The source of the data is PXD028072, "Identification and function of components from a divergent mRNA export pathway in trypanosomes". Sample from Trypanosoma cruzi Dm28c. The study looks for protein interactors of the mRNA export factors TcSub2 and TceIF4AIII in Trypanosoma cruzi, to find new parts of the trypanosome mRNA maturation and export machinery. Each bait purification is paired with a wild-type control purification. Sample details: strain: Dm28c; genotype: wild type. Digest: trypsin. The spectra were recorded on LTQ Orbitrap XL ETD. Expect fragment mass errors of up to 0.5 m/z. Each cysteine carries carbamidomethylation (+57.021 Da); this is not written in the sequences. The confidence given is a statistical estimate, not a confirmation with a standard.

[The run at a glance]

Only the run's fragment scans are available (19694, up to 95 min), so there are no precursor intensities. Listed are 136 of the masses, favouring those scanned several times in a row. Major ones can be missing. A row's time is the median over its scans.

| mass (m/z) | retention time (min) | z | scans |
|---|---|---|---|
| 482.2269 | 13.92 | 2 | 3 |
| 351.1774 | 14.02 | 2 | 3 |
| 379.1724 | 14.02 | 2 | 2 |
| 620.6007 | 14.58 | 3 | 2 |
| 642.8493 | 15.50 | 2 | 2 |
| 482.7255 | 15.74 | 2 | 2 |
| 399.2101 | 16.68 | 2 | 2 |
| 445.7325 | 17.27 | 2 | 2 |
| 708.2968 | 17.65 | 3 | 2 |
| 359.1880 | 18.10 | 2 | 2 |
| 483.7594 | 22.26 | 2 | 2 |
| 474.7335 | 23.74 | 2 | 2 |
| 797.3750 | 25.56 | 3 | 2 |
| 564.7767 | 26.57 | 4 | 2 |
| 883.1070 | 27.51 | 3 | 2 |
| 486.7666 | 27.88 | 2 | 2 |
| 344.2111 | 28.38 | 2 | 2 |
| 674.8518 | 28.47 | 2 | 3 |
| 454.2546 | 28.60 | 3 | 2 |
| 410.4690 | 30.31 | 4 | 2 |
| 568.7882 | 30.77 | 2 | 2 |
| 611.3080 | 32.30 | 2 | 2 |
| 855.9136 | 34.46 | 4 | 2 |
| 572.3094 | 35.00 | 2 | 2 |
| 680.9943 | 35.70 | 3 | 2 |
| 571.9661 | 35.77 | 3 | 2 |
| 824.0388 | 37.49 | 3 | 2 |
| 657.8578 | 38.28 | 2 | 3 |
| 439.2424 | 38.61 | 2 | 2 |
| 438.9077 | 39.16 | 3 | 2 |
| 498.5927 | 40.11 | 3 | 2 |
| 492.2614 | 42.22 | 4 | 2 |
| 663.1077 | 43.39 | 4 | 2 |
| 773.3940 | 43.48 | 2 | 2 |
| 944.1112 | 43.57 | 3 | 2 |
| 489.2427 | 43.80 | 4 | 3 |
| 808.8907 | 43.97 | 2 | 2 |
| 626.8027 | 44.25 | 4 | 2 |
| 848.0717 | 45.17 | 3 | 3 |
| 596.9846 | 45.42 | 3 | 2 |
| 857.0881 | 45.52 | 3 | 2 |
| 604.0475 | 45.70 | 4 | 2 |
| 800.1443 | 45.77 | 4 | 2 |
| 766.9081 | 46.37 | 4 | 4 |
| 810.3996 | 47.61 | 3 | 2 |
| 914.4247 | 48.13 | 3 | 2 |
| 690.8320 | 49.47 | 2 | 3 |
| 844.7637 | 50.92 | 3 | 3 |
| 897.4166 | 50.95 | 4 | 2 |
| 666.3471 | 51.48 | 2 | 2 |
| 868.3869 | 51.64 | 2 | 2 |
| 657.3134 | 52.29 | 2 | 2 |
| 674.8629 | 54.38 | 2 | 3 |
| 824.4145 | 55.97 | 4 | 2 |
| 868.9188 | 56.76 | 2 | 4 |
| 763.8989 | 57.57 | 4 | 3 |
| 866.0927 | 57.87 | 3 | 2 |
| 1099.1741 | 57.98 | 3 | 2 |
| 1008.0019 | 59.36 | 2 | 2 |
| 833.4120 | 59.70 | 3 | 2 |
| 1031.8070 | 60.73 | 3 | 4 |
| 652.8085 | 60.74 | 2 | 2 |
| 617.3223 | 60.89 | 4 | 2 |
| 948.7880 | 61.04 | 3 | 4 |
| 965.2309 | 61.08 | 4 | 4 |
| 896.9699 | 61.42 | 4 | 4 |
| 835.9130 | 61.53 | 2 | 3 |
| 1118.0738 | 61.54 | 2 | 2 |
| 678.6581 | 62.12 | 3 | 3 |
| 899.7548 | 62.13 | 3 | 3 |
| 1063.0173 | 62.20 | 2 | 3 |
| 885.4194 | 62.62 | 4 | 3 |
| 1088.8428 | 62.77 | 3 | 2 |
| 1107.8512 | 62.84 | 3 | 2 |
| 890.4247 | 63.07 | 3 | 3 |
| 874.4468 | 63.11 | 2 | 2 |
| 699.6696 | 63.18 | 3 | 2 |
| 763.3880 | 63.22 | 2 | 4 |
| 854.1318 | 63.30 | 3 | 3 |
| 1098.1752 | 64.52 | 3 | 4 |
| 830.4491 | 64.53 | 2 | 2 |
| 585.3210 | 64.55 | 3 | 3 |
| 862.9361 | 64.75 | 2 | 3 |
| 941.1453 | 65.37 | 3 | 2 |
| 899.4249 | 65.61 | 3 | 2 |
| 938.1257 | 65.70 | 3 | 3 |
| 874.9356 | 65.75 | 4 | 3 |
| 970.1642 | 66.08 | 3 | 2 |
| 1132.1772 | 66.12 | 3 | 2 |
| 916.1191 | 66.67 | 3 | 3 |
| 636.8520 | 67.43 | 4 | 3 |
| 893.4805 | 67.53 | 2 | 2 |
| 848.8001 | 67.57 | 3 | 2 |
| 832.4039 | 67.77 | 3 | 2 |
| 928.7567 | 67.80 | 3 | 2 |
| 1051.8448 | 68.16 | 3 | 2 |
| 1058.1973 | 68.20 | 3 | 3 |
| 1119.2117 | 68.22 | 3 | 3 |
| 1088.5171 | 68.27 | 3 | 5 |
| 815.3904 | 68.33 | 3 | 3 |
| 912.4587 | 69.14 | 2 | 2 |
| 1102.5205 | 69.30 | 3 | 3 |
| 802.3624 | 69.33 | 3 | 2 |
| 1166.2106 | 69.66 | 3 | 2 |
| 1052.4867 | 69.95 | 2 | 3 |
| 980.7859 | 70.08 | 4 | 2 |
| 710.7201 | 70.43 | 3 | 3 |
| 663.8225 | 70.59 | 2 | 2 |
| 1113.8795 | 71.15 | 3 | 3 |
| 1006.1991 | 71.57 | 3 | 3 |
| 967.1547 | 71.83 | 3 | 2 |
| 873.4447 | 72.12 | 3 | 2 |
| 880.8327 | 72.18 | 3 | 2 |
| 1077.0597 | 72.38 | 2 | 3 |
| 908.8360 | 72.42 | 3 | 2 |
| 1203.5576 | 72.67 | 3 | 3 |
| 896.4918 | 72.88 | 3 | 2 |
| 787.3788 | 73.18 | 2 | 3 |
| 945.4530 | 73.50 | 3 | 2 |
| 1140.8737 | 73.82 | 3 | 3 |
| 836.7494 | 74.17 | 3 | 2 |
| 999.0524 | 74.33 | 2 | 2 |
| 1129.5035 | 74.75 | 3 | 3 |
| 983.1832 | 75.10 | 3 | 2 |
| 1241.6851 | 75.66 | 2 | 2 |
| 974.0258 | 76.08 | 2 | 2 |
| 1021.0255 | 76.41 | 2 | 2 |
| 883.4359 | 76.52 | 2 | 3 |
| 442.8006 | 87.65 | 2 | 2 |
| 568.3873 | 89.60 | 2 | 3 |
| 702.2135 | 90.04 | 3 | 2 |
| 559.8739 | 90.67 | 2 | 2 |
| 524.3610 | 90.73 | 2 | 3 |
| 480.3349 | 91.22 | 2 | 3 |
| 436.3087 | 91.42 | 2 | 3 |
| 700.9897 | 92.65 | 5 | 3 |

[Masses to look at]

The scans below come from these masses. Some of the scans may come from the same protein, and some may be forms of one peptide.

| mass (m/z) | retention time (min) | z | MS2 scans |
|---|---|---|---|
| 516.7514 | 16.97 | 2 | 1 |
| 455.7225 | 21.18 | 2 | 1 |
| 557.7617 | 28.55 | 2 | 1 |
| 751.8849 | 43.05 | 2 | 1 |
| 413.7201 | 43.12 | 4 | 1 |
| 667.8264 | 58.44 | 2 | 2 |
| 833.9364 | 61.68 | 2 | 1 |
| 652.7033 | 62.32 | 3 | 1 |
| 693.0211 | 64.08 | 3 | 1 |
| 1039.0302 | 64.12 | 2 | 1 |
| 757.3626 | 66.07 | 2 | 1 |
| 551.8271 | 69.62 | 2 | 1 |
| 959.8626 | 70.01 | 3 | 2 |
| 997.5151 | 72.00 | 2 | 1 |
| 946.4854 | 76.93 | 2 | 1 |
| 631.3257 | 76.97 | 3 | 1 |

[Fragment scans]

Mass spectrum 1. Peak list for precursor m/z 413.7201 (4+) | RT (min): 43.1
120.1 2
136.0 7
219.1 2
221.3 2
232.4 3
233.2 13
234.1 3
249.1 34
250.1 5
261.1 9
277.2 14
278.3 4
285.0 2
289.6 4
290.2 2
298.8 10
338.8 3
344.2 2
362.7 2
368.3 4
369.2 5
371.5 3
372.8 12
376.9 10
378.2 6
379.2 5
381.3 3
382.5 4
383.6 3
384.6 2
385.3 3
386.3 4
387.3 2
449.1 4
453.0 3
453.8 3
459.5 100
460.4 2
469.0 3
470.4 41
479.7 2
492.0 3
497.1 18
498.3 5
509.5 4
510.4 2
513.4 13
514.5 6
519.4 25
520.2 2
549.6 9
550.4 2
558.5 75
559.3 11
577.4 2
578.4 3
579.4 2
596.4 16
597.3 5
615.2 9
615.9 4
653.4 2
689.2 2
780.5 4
Hits: {"YLFLPHDAVPNTHK": "99%"}
Labelled peaks:
- 120.1: imm(F)
- 249.1: a2
- 277.2: b2
- 298.8: y5²⁺
- 372.8: y10³⁺
- 385.3: y3
- 459.5: y12³⁺
- 470.4: b8-H2O²⁺
- 519.4: b4-H2O
- 520.2: b4-H2O 13C
- 549.6: y10-H2O²⁺
- 558.5: y10²⁺
- 596.4: y5
- 597.3: y5 13C
- 615.2: y11²⁺

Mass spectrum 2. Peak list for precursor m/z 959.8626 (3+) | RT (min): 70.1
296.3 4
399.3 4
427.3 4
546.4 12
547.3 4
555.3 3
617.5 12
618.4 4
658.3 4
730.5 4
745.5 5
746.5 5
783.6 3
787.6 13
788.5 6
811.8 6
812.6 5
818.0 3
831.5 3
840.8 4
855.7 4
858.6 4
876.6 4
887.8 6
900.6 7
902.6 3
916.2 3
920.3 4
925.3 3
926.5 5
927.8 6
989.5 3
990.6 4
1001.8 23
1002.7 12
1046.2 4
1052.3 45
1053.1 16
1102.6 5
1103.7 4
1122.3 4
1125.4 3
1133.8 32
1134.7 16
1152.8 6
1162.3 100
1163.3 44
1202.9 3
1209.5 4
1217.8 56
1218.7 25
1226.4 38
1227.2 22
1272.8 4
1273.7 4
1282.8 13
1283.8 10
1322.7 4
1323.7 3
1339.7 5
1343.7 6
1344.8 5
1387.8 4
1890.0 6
Hits: {"VTLIQGYTIPILDQGHDLIGLAPTGSGK": "99%"}
Labelled peaks:
- 296.3: b3-H2O
- 427.3: b4
- 546.4: y6
- 547.3: y6 13C
- 555.3: b5
- 617.5: y7
- 618.4: y7 13C
- 730.5: y8
- 783.6: y16²⁺
- 787.6: y9
- 788.5: y9 13C
- 818.0: y24³⁺
- 855.7: y25³⁺
- 858.6: b8-H2O
- 876.6: b8
- 900.6: y10
- 1001.8: y20²⁺
- 1046.2: b19²⁺
- 1052.3: y21²⁺
- 1122.3: b21-H2O²⁺
- 1133.8: y22²⁺
- 1162.3: y23²⁺
- 1226.4: y24²⁺
- 1282.8: y25²⁺
- 1322.7: y14
- 1323.7: y14 13C
- 1339.7: y26²⁺

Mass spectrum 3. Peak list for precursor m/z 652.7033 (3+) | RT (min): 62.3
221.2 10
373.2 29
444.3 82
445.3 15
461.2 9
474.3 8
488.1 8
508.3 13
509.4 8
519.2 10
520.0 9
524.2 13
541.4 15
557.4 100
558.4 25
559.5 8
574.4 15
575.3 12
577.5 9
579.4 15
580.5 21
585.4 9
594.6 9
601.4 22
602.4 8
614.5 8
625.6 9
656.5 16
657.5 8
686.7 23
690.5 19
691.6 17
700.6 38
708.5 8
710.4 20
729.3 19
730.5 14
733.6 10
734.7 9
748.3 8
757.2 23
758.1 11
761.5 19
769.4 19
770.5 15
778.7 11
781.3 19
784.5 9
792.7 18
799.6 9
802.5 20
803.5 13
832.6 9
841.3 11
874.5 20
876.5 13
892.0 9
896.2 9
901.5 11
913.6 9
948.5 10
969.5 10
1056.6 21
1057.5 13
Hits: {"FKPSPDGFPTILVLAPTR": "99%"}
Labelled peaks:
- 373.2: y3 or b3
- 444.3: y4
- 445.3: y4 13C
- 557.4: y5
- 558.4: y5 13C
- 585.4: b11-H2O²⁺
- 594.6: b11²⁺
- 614.5: y11²⁺
- 656.5: y6
- 657.5: y6 13C
- 700.6: y13²⁺ or b13²⁺
- 729.3: b7
- 757.2: b14²⁺
- 769.4: y7
- 792.7: y15²⁺ or b15²⁺
- 841.3: b16²⁺ or y16²⁺
- 876.5: b8
- 1056.6: b10-H2O
- 1057.5: b10-H2O 13C

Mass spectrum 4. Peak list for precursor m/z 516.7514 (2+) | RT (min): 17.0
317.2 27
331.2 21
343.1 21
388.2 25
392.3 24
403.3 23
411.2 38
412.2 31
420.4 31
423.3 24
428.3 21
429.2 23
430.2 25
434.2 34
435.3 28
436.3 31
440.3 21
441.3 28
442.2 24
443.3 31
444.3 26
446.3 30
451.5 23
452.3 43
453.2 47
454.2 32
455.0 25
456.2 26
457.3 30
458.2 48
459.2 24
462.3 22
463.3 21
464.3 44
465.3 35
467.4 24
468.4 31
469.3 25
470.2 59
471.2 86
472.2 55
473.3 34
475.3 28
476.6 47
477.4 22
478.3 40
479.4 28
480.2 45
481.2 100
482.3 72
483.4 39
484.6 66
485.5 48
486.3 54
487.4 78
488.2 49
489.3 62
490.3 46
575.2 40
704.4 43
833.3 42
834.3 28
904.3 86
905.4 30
Hits: {"KAEEEEAAR": "98%"}
Labelled peaks:
- 317.2: y3
- 429.2: y4-NH3
- 440.3: b4-H2O
- 441.3: b4-NH3
- 446.3: y4
- 458.2: b4
- 575.2: y5
- 704.4: y6
- 833.3: y7
- 834.3: y7 13C
- 904.3: y8
- 905.4: y8 13C

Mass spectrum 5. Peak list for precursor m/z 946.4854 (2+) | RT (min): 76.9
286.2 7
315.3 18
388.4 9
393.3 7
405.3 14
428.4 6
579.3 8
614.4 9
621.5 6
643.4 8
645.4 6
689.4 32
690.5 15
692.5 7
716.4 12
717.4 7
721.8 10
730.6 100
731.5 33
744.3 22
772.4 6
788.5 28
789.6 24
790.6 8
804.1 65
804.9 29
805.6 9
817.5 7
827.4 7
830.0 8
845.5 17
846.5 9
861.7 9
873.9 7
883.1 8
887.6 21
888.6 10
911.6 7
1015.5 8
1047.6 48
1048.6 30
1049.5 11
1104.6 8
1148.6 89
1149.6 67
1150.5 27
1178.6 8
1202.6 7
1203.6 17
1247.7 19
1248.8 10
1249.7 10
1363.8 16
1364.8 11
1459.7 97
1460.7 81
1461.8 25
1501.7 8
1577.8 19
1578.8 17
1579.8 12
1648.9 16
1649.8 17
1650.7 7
Hits: {"GIDFPDVTCVVNFIAPK": "99%"}
Labelled peaks:
- 286.2: b3
- 315.3: y3
- 405.3: a4
- 428.4: y4
- 645.4: b6
- 689.4: y6
- 690.5: y6 13C
- 716.4: a7
- 730.6: y13²⁺
- 744.3: b7
- 788.5: y7
- 804.1: y14²⁺
- 817.5: a8
- 827.4: b8-H2O
- 845.5: b8
- 846.5: b8 13C
- 861.7: y15²⁺
- 887.6: y8
- 888.6: y8 13C
- 1047.6: y9
- 1048.6: y9 13C
- 1104.6: b10
- 1148.6: y10
- 1149.6: y10 13C
- 1203.6: b11
- 1247.7: y11
- 1248.8: y11 13C
- 1459.7: y13
- 1460.7: y13 13C
- 1577.8: b14
- 1578.8: b14 13C
- 1648.9: b15
- 1649.8: b15 13C

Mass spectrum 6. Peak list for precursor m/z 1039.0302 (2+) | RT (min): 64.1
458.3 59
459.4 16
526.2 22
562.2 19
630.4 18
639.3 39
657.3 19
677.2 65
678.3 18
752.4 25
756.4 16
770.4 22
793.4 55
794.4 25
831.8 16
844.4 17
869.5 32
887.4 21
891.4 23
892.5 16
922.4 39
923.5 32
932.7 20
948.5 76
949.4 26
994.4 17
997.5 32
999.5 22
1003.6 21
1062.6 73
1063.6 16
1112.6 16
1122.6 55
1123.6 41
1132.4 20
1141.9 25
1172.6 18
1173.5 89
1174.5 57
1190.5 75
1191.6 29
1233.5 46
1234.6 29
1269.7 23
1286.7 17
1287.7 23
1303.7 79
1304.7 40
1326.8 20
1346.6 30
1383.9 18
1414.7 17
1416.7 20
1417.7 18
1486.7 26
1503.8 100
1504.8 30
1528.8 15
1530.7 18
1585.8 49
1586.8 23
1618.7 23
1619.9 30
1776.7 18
Hits: {"METLVSLIQNGTIDENTAK": "99%"}
Labelled peaks:
- 562.2: y5
- 677.2: y6
- 678.3: y6 13C
- 752.4: y14²⁺
- 756.4: b7-H2O
- 869.5: b8-H2O
- 887.4: b8
- 891.4: y8
- 892.5: y8 13C
- 948.5: y9
- 949.4: y9 13C
- 997.5: b9-H2O
- 1062.6: y10
- 1063.6: y10 13C
- 1112.6: b10-NH3
- 1172.6: y11-H2O
- 1173.5: y11-NH3
- 1174.5: y11-NH3 13C
- 1190.5: y11
- 1191.6: y11 13C
- 1269.7: b12-H2O
- 1286.7: y12-NH3
- 1287.7: b12
- 1303.7: y12
- 1304.7: y12 13C
- 1416.7: y13
- 1417.7: y13 13C
- 1486.7: y14-NH3
- 1503.8: y14
- 1504.8: y14 13C
- 1585.8: y15-NH3
- 1586.8: y15-NH3 13C

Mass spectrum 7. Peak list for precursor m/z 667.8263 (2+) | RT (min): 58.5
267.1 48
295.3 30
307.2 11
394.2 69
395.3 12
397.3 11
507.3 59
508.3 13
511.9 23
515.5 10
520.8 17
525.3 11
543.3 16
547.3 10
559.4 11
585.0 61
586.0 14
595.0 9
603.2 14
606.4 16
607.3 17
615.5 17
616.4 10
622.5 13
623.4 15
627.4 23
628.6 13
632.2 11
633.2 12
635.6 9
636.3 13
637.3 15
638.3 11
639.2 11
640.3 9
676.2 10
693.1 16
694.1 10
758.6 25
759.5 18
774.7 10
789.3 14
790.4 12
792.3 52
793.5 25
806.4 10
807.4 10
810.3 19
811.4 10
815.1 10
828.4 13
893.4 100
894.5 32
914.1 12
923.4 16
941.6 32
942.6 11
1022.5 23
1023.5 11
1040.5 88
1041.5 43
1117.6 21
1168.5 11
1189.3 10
Hits: {"FFFTEGVISCK": "99%"}
Labelled peaks:
- 267.1: a2
- 295.3: b2
- 307.2: y2
- 394.2: y3
- 395.3: y3 13C
- 507.3: y4
- 508.3: y4 13C
- 520.8: y9²⁺
- 525.3: b4-H2O
- 543.3: b4
- 606.4: y5
- 792.3: y7
- 793.5: y7 13C
- 810.3: b7-H2O
- 811.4: b7-H2O 13C
- 828.4: b7
- 893.4: y8
- 894.5: y8 13C
- 923.4: b8-H2O
- 941.6: b8
- 942.6: b8 13C
- 1022.5: y9-H2O
- 1023.5: y9-H2O 13C
- 1040.5: y9
- 1041.5: y9 13C

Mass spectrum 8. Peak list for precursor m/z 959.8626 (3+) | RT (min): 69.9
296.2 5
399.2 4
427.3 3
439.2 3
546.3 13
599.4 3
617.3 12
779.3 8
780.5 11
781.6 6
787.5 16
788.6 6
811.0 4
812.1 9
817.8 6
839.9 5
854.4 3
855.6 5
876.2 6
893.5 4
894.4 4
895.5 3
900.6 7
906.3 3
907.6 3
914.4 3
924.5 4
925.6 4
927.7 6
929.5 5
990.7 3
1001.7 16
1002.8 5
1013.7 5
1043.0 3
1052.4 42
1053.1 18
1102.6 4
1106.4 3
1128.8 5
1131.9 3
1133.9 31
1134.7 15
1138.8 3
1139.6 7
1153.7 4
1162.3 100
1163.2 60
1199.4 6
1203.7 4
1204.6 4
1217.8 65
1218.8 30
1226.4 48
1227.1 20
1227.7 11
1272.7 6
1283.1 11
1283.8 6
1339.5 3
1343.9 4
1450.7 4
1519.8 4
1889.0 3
The same precursor as scan 2 and at about the same time. The peaks in common include scan 2's y10, y20²⁺, y21²⁺, y22²⁺, y23²⁺, y24²⁺, y25²⁺ and y26²⁺.
Hits: {"VTLIQGYTIPILDQGHDLIGLAPTGSGK": "99%"}
Labelled peaks:
- 296.2: b3-H2O
- 427.3: b4
- 546.3: y6
- 599.4: y7-H2O
- 617.3: y7
- 787.5: y9
- 788.6: y9 13C
- 812.1: y24-H2O³⁺
- 839.9: y17²⁺
- 900.6: y10
- 1001.7: y20²⁺
- 1013.7: y11
- 1052.4: y21²⁺
- 1128.8: y12
- 1133.9: y22²⁺
- 1162.3: y23²⁺
- 1226.4: y24²⁺
- 1283.1: y25²⁺
- 1339.5: y26²⁺
- 1450.7: y15
- 1889.0: y19

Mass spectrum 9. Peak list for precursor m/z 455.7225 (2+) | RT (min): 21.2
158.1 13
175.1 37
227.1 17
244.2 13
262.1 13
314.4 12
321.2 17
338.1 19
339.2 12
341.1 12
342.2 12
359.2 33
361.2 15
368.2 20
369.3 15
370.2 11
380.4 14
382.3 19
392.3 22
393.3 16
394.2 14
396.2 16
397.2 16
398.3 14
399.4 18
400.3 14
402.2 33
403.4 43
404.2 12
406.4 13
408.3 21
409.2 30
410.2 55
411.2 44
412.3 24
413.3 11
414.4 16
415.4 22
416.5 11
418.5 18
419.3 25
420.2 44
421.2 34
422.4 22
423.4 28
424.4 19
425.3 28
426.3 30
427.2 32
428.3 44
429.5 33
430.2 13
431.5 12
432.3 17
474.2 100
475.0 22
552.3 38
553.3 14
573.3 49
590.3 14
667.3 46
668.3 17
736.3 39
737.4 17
Hits: {"SRDDVYR": "99%"}
Labelled peaks:
- 158.1: y1-NH3
- 175.1: y1
- 227.1: b2-NH3
- 244.2: b2
- 321.2: y2-NH3
- 338.1: y2
- 341.1: b3-H2O
- 359.2: b3
- 474.2: b4
- 475.0: b4 13C
- 552.3: y4
- 553.3: y4 13C
- 573.3: b5
- 667.3: y5
- 668.3: y5 13C
- 736.3: b6
- 737.4: b6 13C

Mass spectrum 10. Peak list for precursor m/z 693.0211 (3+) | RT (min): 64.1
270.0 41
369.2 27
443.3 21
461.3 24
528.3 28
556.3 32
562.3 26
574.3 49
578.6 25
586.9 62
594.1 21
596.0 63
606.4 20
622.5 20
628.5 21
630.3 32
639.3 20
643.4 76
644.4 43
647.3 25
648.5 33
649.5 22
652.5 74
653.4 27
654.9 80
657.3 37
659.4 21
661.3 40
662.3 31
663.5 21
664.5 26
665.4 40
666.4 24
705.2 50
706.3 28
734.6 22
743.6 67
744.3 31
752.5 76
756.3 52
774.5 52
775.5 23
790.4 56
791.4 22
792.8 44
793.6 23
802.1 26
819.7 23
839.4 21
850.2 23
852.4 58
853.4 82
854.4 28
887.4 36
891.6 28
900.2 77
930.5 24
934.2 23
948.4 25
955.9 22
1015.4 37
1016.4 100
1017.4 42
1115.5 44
Same neutral mass as scan 6, at another charge and at about the same time. Shared peaks include scan 6's b8, y5, y8, y9 and y14²⁺.
Hits: {"METLVSLIQNGTIDENTAK": "99%"}
Labelled peaks:
- 556.3: b5-H2O or b10-H2O²⁺
- 562.3: y5
- 574.3: b5
- 594.1: b11²⁺
- 596.0: y11²⁺
- 652.5: y12²⁺
- 659.4: y6-H2O
- 661.3: b6
- 752.5: y14²⁺
- 756.3: b7-H2O
- 774.5: b7
- 775.5: b7 13C
- 790.4: y7
- 791.4: y7 13C
- 802.1: y15²⁺
- 887.4: b8
- 891.6: y8
- 930.5: b17²⁺
- 948.4: y9

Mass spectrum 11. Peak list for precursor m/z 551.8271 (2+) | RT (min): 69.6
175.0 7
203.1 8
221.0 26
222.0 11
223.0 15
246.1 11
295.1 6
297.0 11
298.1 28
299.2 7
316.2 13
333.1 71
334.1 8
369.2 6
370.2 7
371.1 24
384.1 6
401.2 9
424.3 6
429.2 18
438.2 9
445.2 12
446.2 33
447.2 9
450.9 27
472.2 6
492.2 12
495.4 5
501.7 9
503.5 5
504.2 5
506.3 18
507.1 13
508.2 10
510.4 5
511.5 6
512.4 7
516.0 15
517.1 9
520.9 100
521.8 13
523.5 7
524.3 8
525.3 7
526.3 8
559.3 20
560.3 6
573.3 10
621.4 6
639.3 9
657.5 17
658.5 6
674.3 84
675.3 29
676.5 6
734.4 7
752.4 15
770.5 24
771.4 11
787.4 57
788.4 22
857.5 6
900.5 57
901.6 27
Hits: {"TTLLDLLSAR": "99%"}
Labelled peaks:
- 203.1: b2
- 246.1: y2
- 298.1: b3-H2O
- 316.2: b3
- 333.1: y3
- 401.2: a4
- 429.2: b4
- 446.2: y4
- 447.2: y4 13C
- 450.9: y8²⁺
- 526.3: b5-H2O
- 559.3: y5
- 560.3: y5 13C
- 639.3: b6-H2O
- 674.3: y6
- 675.3: y6 13C
- 752.4: b7-H2O
- 770.5: b7
- 771.4: b7 13C
- 787.4: y7
- 788.4: y7 13C
- 857.5: b8
- 900.5: y8
- 901.6: y8 13C

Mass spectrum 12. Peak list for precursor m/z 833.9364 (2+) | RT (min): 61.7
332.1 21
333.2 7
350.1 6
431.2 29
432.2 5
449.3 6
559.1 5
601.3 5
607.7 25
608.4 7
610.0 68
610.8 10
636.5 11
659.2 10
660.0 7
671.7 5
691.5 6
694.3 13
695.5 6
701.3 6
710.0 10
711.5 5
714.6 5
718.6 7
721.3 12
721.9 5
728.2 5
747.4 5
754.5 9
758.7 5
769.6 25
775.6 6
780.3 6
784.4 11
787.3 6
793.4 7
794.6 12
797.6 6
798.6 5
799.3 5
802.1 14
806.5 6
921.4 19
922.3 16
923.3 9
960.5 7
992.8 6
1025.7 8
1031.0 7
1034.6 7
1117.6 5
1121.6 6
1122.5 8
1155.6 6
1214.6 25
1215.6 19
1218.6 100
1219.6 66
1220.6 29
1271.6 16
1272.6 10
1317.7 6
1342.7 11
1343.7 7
Hits: {"TFTVPSIQVMQLM(ox)R": "55%", "TFTVPSIQVM(ox)QLMR": "45%"}
These differ only in where the modification sits.
Labelled peaks (best match):
- 332.1: b3-H2O
- 350.1: b3
- 431.2: b4-H2O
- 432.2: b4-H2O 13C
- 449.3: b4
- 610.0: y10²⁺
- 694.3: y5
- 695.5: y5 13C
- 710.0: y12²⁺
- 793.4: y6
- 921.4: y7
- 1034.6: y8
- 1121.6: y9
- 1214.6: b11-H2O
- 1218.6: y10
- 1219.6: y10 13C

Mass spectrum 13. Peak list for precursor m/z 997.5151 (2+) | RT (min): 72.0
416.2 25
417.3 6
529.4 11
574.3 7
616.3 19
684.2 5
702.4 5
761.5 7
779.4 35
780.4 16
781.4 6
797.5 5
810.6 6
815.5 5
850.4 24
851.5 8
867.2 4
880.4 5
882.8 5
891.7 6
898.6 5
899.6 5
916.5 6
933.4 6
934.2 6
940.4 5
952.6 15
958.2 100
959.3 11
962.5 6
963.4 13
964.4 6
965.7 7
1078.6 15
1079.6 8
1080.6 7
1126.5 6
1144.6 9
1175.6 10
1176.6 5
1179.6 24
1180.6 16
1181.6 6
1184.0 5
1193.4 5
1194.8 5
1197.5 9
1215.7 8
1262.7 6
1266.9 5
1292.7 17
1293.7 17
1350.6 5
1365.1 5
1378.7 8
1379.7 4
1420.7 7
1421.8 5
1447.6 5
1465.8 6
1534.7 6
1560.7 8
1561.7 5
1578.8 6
Hits: {"SPFELQLTDLAYSLPGSR": "99%"}
Labelled peaks:
- 416.2: y4
- 417.3: y4 13C
- 529.4: y5
- 574.3: b5
- 616.3: y6
- 702.4: b6
- 779.4: y7
- 780.4: y7 13C
- 797.5: b7-H2O
- 815.5: b7
- 850.4: y8
- 851.5: y8 13C
- 898.6: b8-H2O
- 916.5: b8
- 963.4: y9
- 964.4: y9 13C
- 1078.6: y10
- 1079.6: y10 13C
- 1144.6: b10
- 1179.6: y11
- 1180.6: y11 13C
- 1197.5: b11-H2O
- 1215.7: b11
- 1292.7: y12
- 1293.7: y12 13C
- 1378.7: b12
- 1379.7: b12 13C
- 1420.7: y13
- 1421.8: y13 13C
- 1447.6: b13-H2O
- 1465.8: b13
- 1560.7: b14-H2O
- 1578.8: b14

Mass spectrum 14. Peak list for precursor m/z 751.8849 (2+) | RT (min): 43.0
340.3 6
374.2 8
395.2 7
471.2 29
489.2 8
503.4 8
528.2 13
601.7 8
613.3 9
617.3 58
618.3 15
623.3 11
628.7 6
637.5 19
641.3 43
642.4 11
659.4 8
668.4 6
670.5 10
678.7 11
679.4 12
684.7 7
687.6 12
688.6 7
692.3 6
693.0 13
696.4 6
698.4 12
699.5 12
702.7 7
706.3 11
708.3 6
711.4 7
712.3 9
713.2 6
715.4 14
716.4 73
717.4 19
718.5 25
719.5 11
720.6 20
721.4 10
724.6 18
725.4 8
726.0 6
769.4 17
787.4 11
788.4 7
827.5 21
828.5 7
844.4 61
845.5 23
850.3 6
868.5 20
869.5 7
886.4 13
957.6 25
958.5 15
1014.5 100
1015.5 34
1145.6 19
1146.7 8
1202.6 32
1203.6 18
Hits: {"AGTAGMGLQVNENIK": "99%"}
Labelled peaks:
- 340.3: b5-H2O
- 374.2: y3
- 471.2: b6-H2O
- 489.2: b6
- 503.4: y4
- 528.2: b7-H2O
- 601.7: y11²⁺
- 617.3: y5
- 618.3: y5 13C
- 637.5: y12²⁺
- 641.3: b8-H2O
- 642.4: b8-H2O 13C
- 659.4: b8
- 698.4: y6-H2O
- 716.4: y6
- 717.4: y6 13C
- 769.4: b9-H2O
- 787.4: b9
- 788.4: b9 13C
- 844.4: y7
- 845.5: y7 13C
- 886.4: b10
- 957.6: y8
- 958.5: y8 13C
- 1014.5: y9
- 1015.5: y9 13C
- 1145.6: y10
- 1146.7: y10 13C
- 1202.6: y11
- 1203.6: y11 13C

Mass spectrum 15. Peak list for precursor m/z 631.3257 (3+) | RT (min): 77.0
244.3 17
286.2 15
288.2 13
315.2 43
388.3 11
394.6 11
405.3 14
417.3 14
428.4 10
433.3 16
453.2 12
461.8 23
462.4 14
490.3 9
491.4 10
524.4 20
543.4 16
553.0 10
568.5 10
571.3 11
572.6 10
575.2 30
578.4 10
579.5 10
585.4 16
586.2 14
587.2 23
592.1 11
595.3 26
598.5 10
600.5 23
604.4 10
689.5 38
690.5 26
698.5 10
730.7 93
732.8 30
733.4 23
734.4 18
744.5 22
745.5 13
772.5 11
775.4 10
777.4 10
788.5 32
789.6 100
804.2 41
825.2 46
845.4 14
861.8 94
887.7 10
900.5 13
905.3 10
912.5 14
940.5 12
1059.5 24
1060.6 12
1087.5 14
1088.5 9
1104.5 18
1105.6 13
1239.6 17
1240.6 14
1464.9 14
Same neutral mass as scan 5, in a different charge state and at about the same time. Recurring here: scan 5's y3, y4, y6, y7, y8, y13²⁺, y14²⁺ and y15²⁺.
Hits: {"GIDFPDVTCVVNFIAPK": "99%"}
Labelled peaks:
- 244.3: y2
- 286.2: b3
- 288.2: y5²⁺
- 315.2: y3
- 405.3: a4
- 428.4: y4
- 433.3: b4
- 524.4: y9²⁺
- 553.0: b10²⁺
- 575.2: y5 or y10²⁺
- 689.5: y6
- 730.7: y13²⁺
- 732.8: b13²⁺
- 744.5: b7
- 745.5: b7 13C
- 788.5: y7
- 789.6: b14²⁺
- 804.2: y14²⁺
- 825.2: b15²⁺
- 845.4: b8
- 861.8: y15²⁺
- 887.7: y8
- 1104.5: b10
- 1105.6: b10 13C

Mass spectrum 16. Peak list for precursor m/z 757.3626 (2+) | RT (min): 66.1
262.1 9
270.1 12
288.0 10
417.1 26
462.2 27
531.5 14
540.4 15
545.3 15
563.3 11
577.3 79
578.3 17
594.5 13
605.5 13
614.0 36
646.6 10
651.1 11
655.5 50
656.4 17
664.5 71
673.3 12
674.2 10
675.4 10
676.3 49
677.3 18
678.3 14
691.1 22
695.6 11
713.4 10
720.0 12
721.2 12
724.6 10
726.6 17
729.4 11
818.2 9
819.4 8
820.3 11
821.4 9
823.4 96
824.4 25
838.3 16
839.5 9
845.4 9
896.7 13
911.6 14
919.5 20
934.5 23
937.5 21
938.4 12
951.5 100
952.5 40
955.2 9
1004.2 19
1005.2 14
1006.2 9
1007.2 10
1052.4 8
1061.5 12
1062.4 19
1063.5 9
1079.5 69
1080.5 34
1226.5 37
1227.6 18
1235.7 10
Hits: {"DATFQQFVDSIDK": "99%"}
Labelled peaks:
- 262.1: y2
- 270.1: b3-H2O
- 288.0: b3
- 417.1: b4-H2O
- 462.2: y4
- 540.4: y9²⁺
- 545.3: b5-H2O
- 563.3: b5
- 577.3: y5
- 578.3: y5 13C
- 614.0: y10²⁺
- 655.5: y11-H2O²⁺
- 664.5: y11²⁺
- 673.3: b6-H2O
- 676.3: y6
- 677.3: y6 13C
- 820.3: b7-H2O
- 823.4: y7
- 824.4: y7 13C
- 838.3: b7
- 839.5: b7 13C
- 919.5: b8-H2O
- 937.5: b8
- 938.4: b8 13C
- 951.5: y8
- 952.5: y8 13C
- 1052.4: b9
- 1061.5: y9-H2O
- 1079.5: y9
- 1080.5: y9 13C
- 1226.5: y10
- 1227.6: y10 13C

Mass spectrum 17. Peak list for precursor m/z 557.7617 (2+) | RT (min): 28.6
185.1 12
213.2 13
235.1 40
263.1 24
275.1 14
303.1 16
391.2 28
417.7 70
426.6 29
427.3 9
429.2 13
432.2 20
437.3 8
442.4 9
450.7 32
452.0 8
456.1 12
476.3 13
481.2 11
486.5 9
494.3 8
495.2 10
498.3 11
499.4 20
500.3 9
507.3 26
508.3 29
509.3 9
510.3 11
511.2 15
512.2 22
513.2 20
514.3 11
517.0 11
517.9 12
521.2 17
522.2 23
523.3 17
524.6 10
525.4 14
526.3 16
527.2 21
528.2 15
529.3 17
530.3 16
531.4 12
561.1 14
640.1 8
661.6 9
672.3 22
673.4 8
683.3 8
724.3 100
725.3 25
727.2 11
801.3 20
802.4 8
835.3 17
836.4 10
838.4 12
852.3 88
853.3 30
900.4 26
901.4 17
Hits: {"YVQYEEQR": "99%"}
Labelled peaks:
- 235.1: a2
- 263.1: b2
- 303.1: y2
- 391.2: b3
- 417.7: y6-H2O²⁺
- 432.2: y3
- 476.3: y7²⁺
- 561.1: y4
- 683.3: b5
- 724.3: y5
- 725.3: y5 13C
- 835.3: y6-NH3
- 836.4: y6-NH3 13C
- 852.3: y6
- 853.3: y6 13C

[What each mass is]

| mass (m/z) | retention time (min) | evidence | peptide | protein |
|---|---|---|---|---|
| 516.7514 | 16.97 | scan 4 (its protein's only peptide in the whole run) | KAEEEEAAR | Kinetoplast DNA-associated protein (A0A2V2WRB6) (rests on one peptide) |
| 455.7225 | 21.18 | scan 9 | SRDDVYR | Putative 40S ribosomal protein S10 (A0A2V2VPK1) |
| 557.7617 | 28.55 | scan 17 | YVQYEEQR | RNA helicase (V5BL56) |
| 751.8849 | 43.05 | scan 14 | AGTAGMGLQVNENIK | RNA helicase (V5BL56) |
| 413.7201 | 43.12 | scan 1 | YLFLPHDAVPNTHK | Putative 40S ribosomal protein S10 (A0A2V2VPK1) |
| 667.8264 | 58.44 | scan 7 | FFFTEGVISCK | Putative 40S ribosomal protein S10 (A0A2V2VPK1) |
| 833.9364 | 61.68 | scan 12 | TFTVPSIQVMQLM(ox)R (site uncertain) | Putative 40S ribosomal protein S10 (A0A2V2VPK1) |
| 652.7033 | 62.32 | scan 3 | FKPSPDGFPTILVLAPTR | RNA helicase (V5BL56) |
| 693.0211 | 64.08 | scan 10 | METLVSLIQNGTIDENTAK | RNA helicase (V5BL56) |
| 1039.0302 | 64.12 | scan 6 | METLVSLIQNGTIDENTAK | RNA helicase (V5BL56) |
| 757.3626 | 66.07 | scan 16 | DATFQQFVDSIDK | Putative cofilin/actin depolymerizing factor (A0A2V2X2I5) |
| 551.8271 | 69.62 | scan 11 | TTLLDLLSAR | ABC transporter (V5BCE1) |
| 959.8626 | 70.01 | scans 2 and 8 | VTLIQGYTIPILDQGHDLIGLAPTGSGK | RNA helicase (V5BL56) |
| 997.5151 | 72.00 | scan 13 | SPFELQLTDLAYSLPGSR | ABC transporter (V5BCE1) |
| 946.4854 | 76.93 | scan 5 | GIDFPDVTCVVNFIAPK | RNA helicase (V5BL56) |
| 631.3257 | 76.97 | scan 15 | GIDFPDVTCVVNFIAPK | RNA helicase (V5BL56) |

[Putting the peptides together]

- Scans 1, 7, 9 and 12: 4 peptides of Putative 40S ribosomal protein S10 (C4B63_13g242, A0A2V2VPK1). These scans cover residues 9-26, 41-54 and 86-99 of its 161 residues.
- Scans 2, 3, 5, 6, 8, 10, 14, 15 and 17: 6 peptides of RNA helicase (TCDM_06371, V5BL56). These scans cover residues 139-166, 178-195, 322-336, 349-367, 432-448 and 506-513 of its 543 residues.
- Scans 11 and 13: 2 peptides of ABC transporter (TCDM_08331, V5BCE1). These scans cover residues 460-477 and 514-523 of its 1012 residues.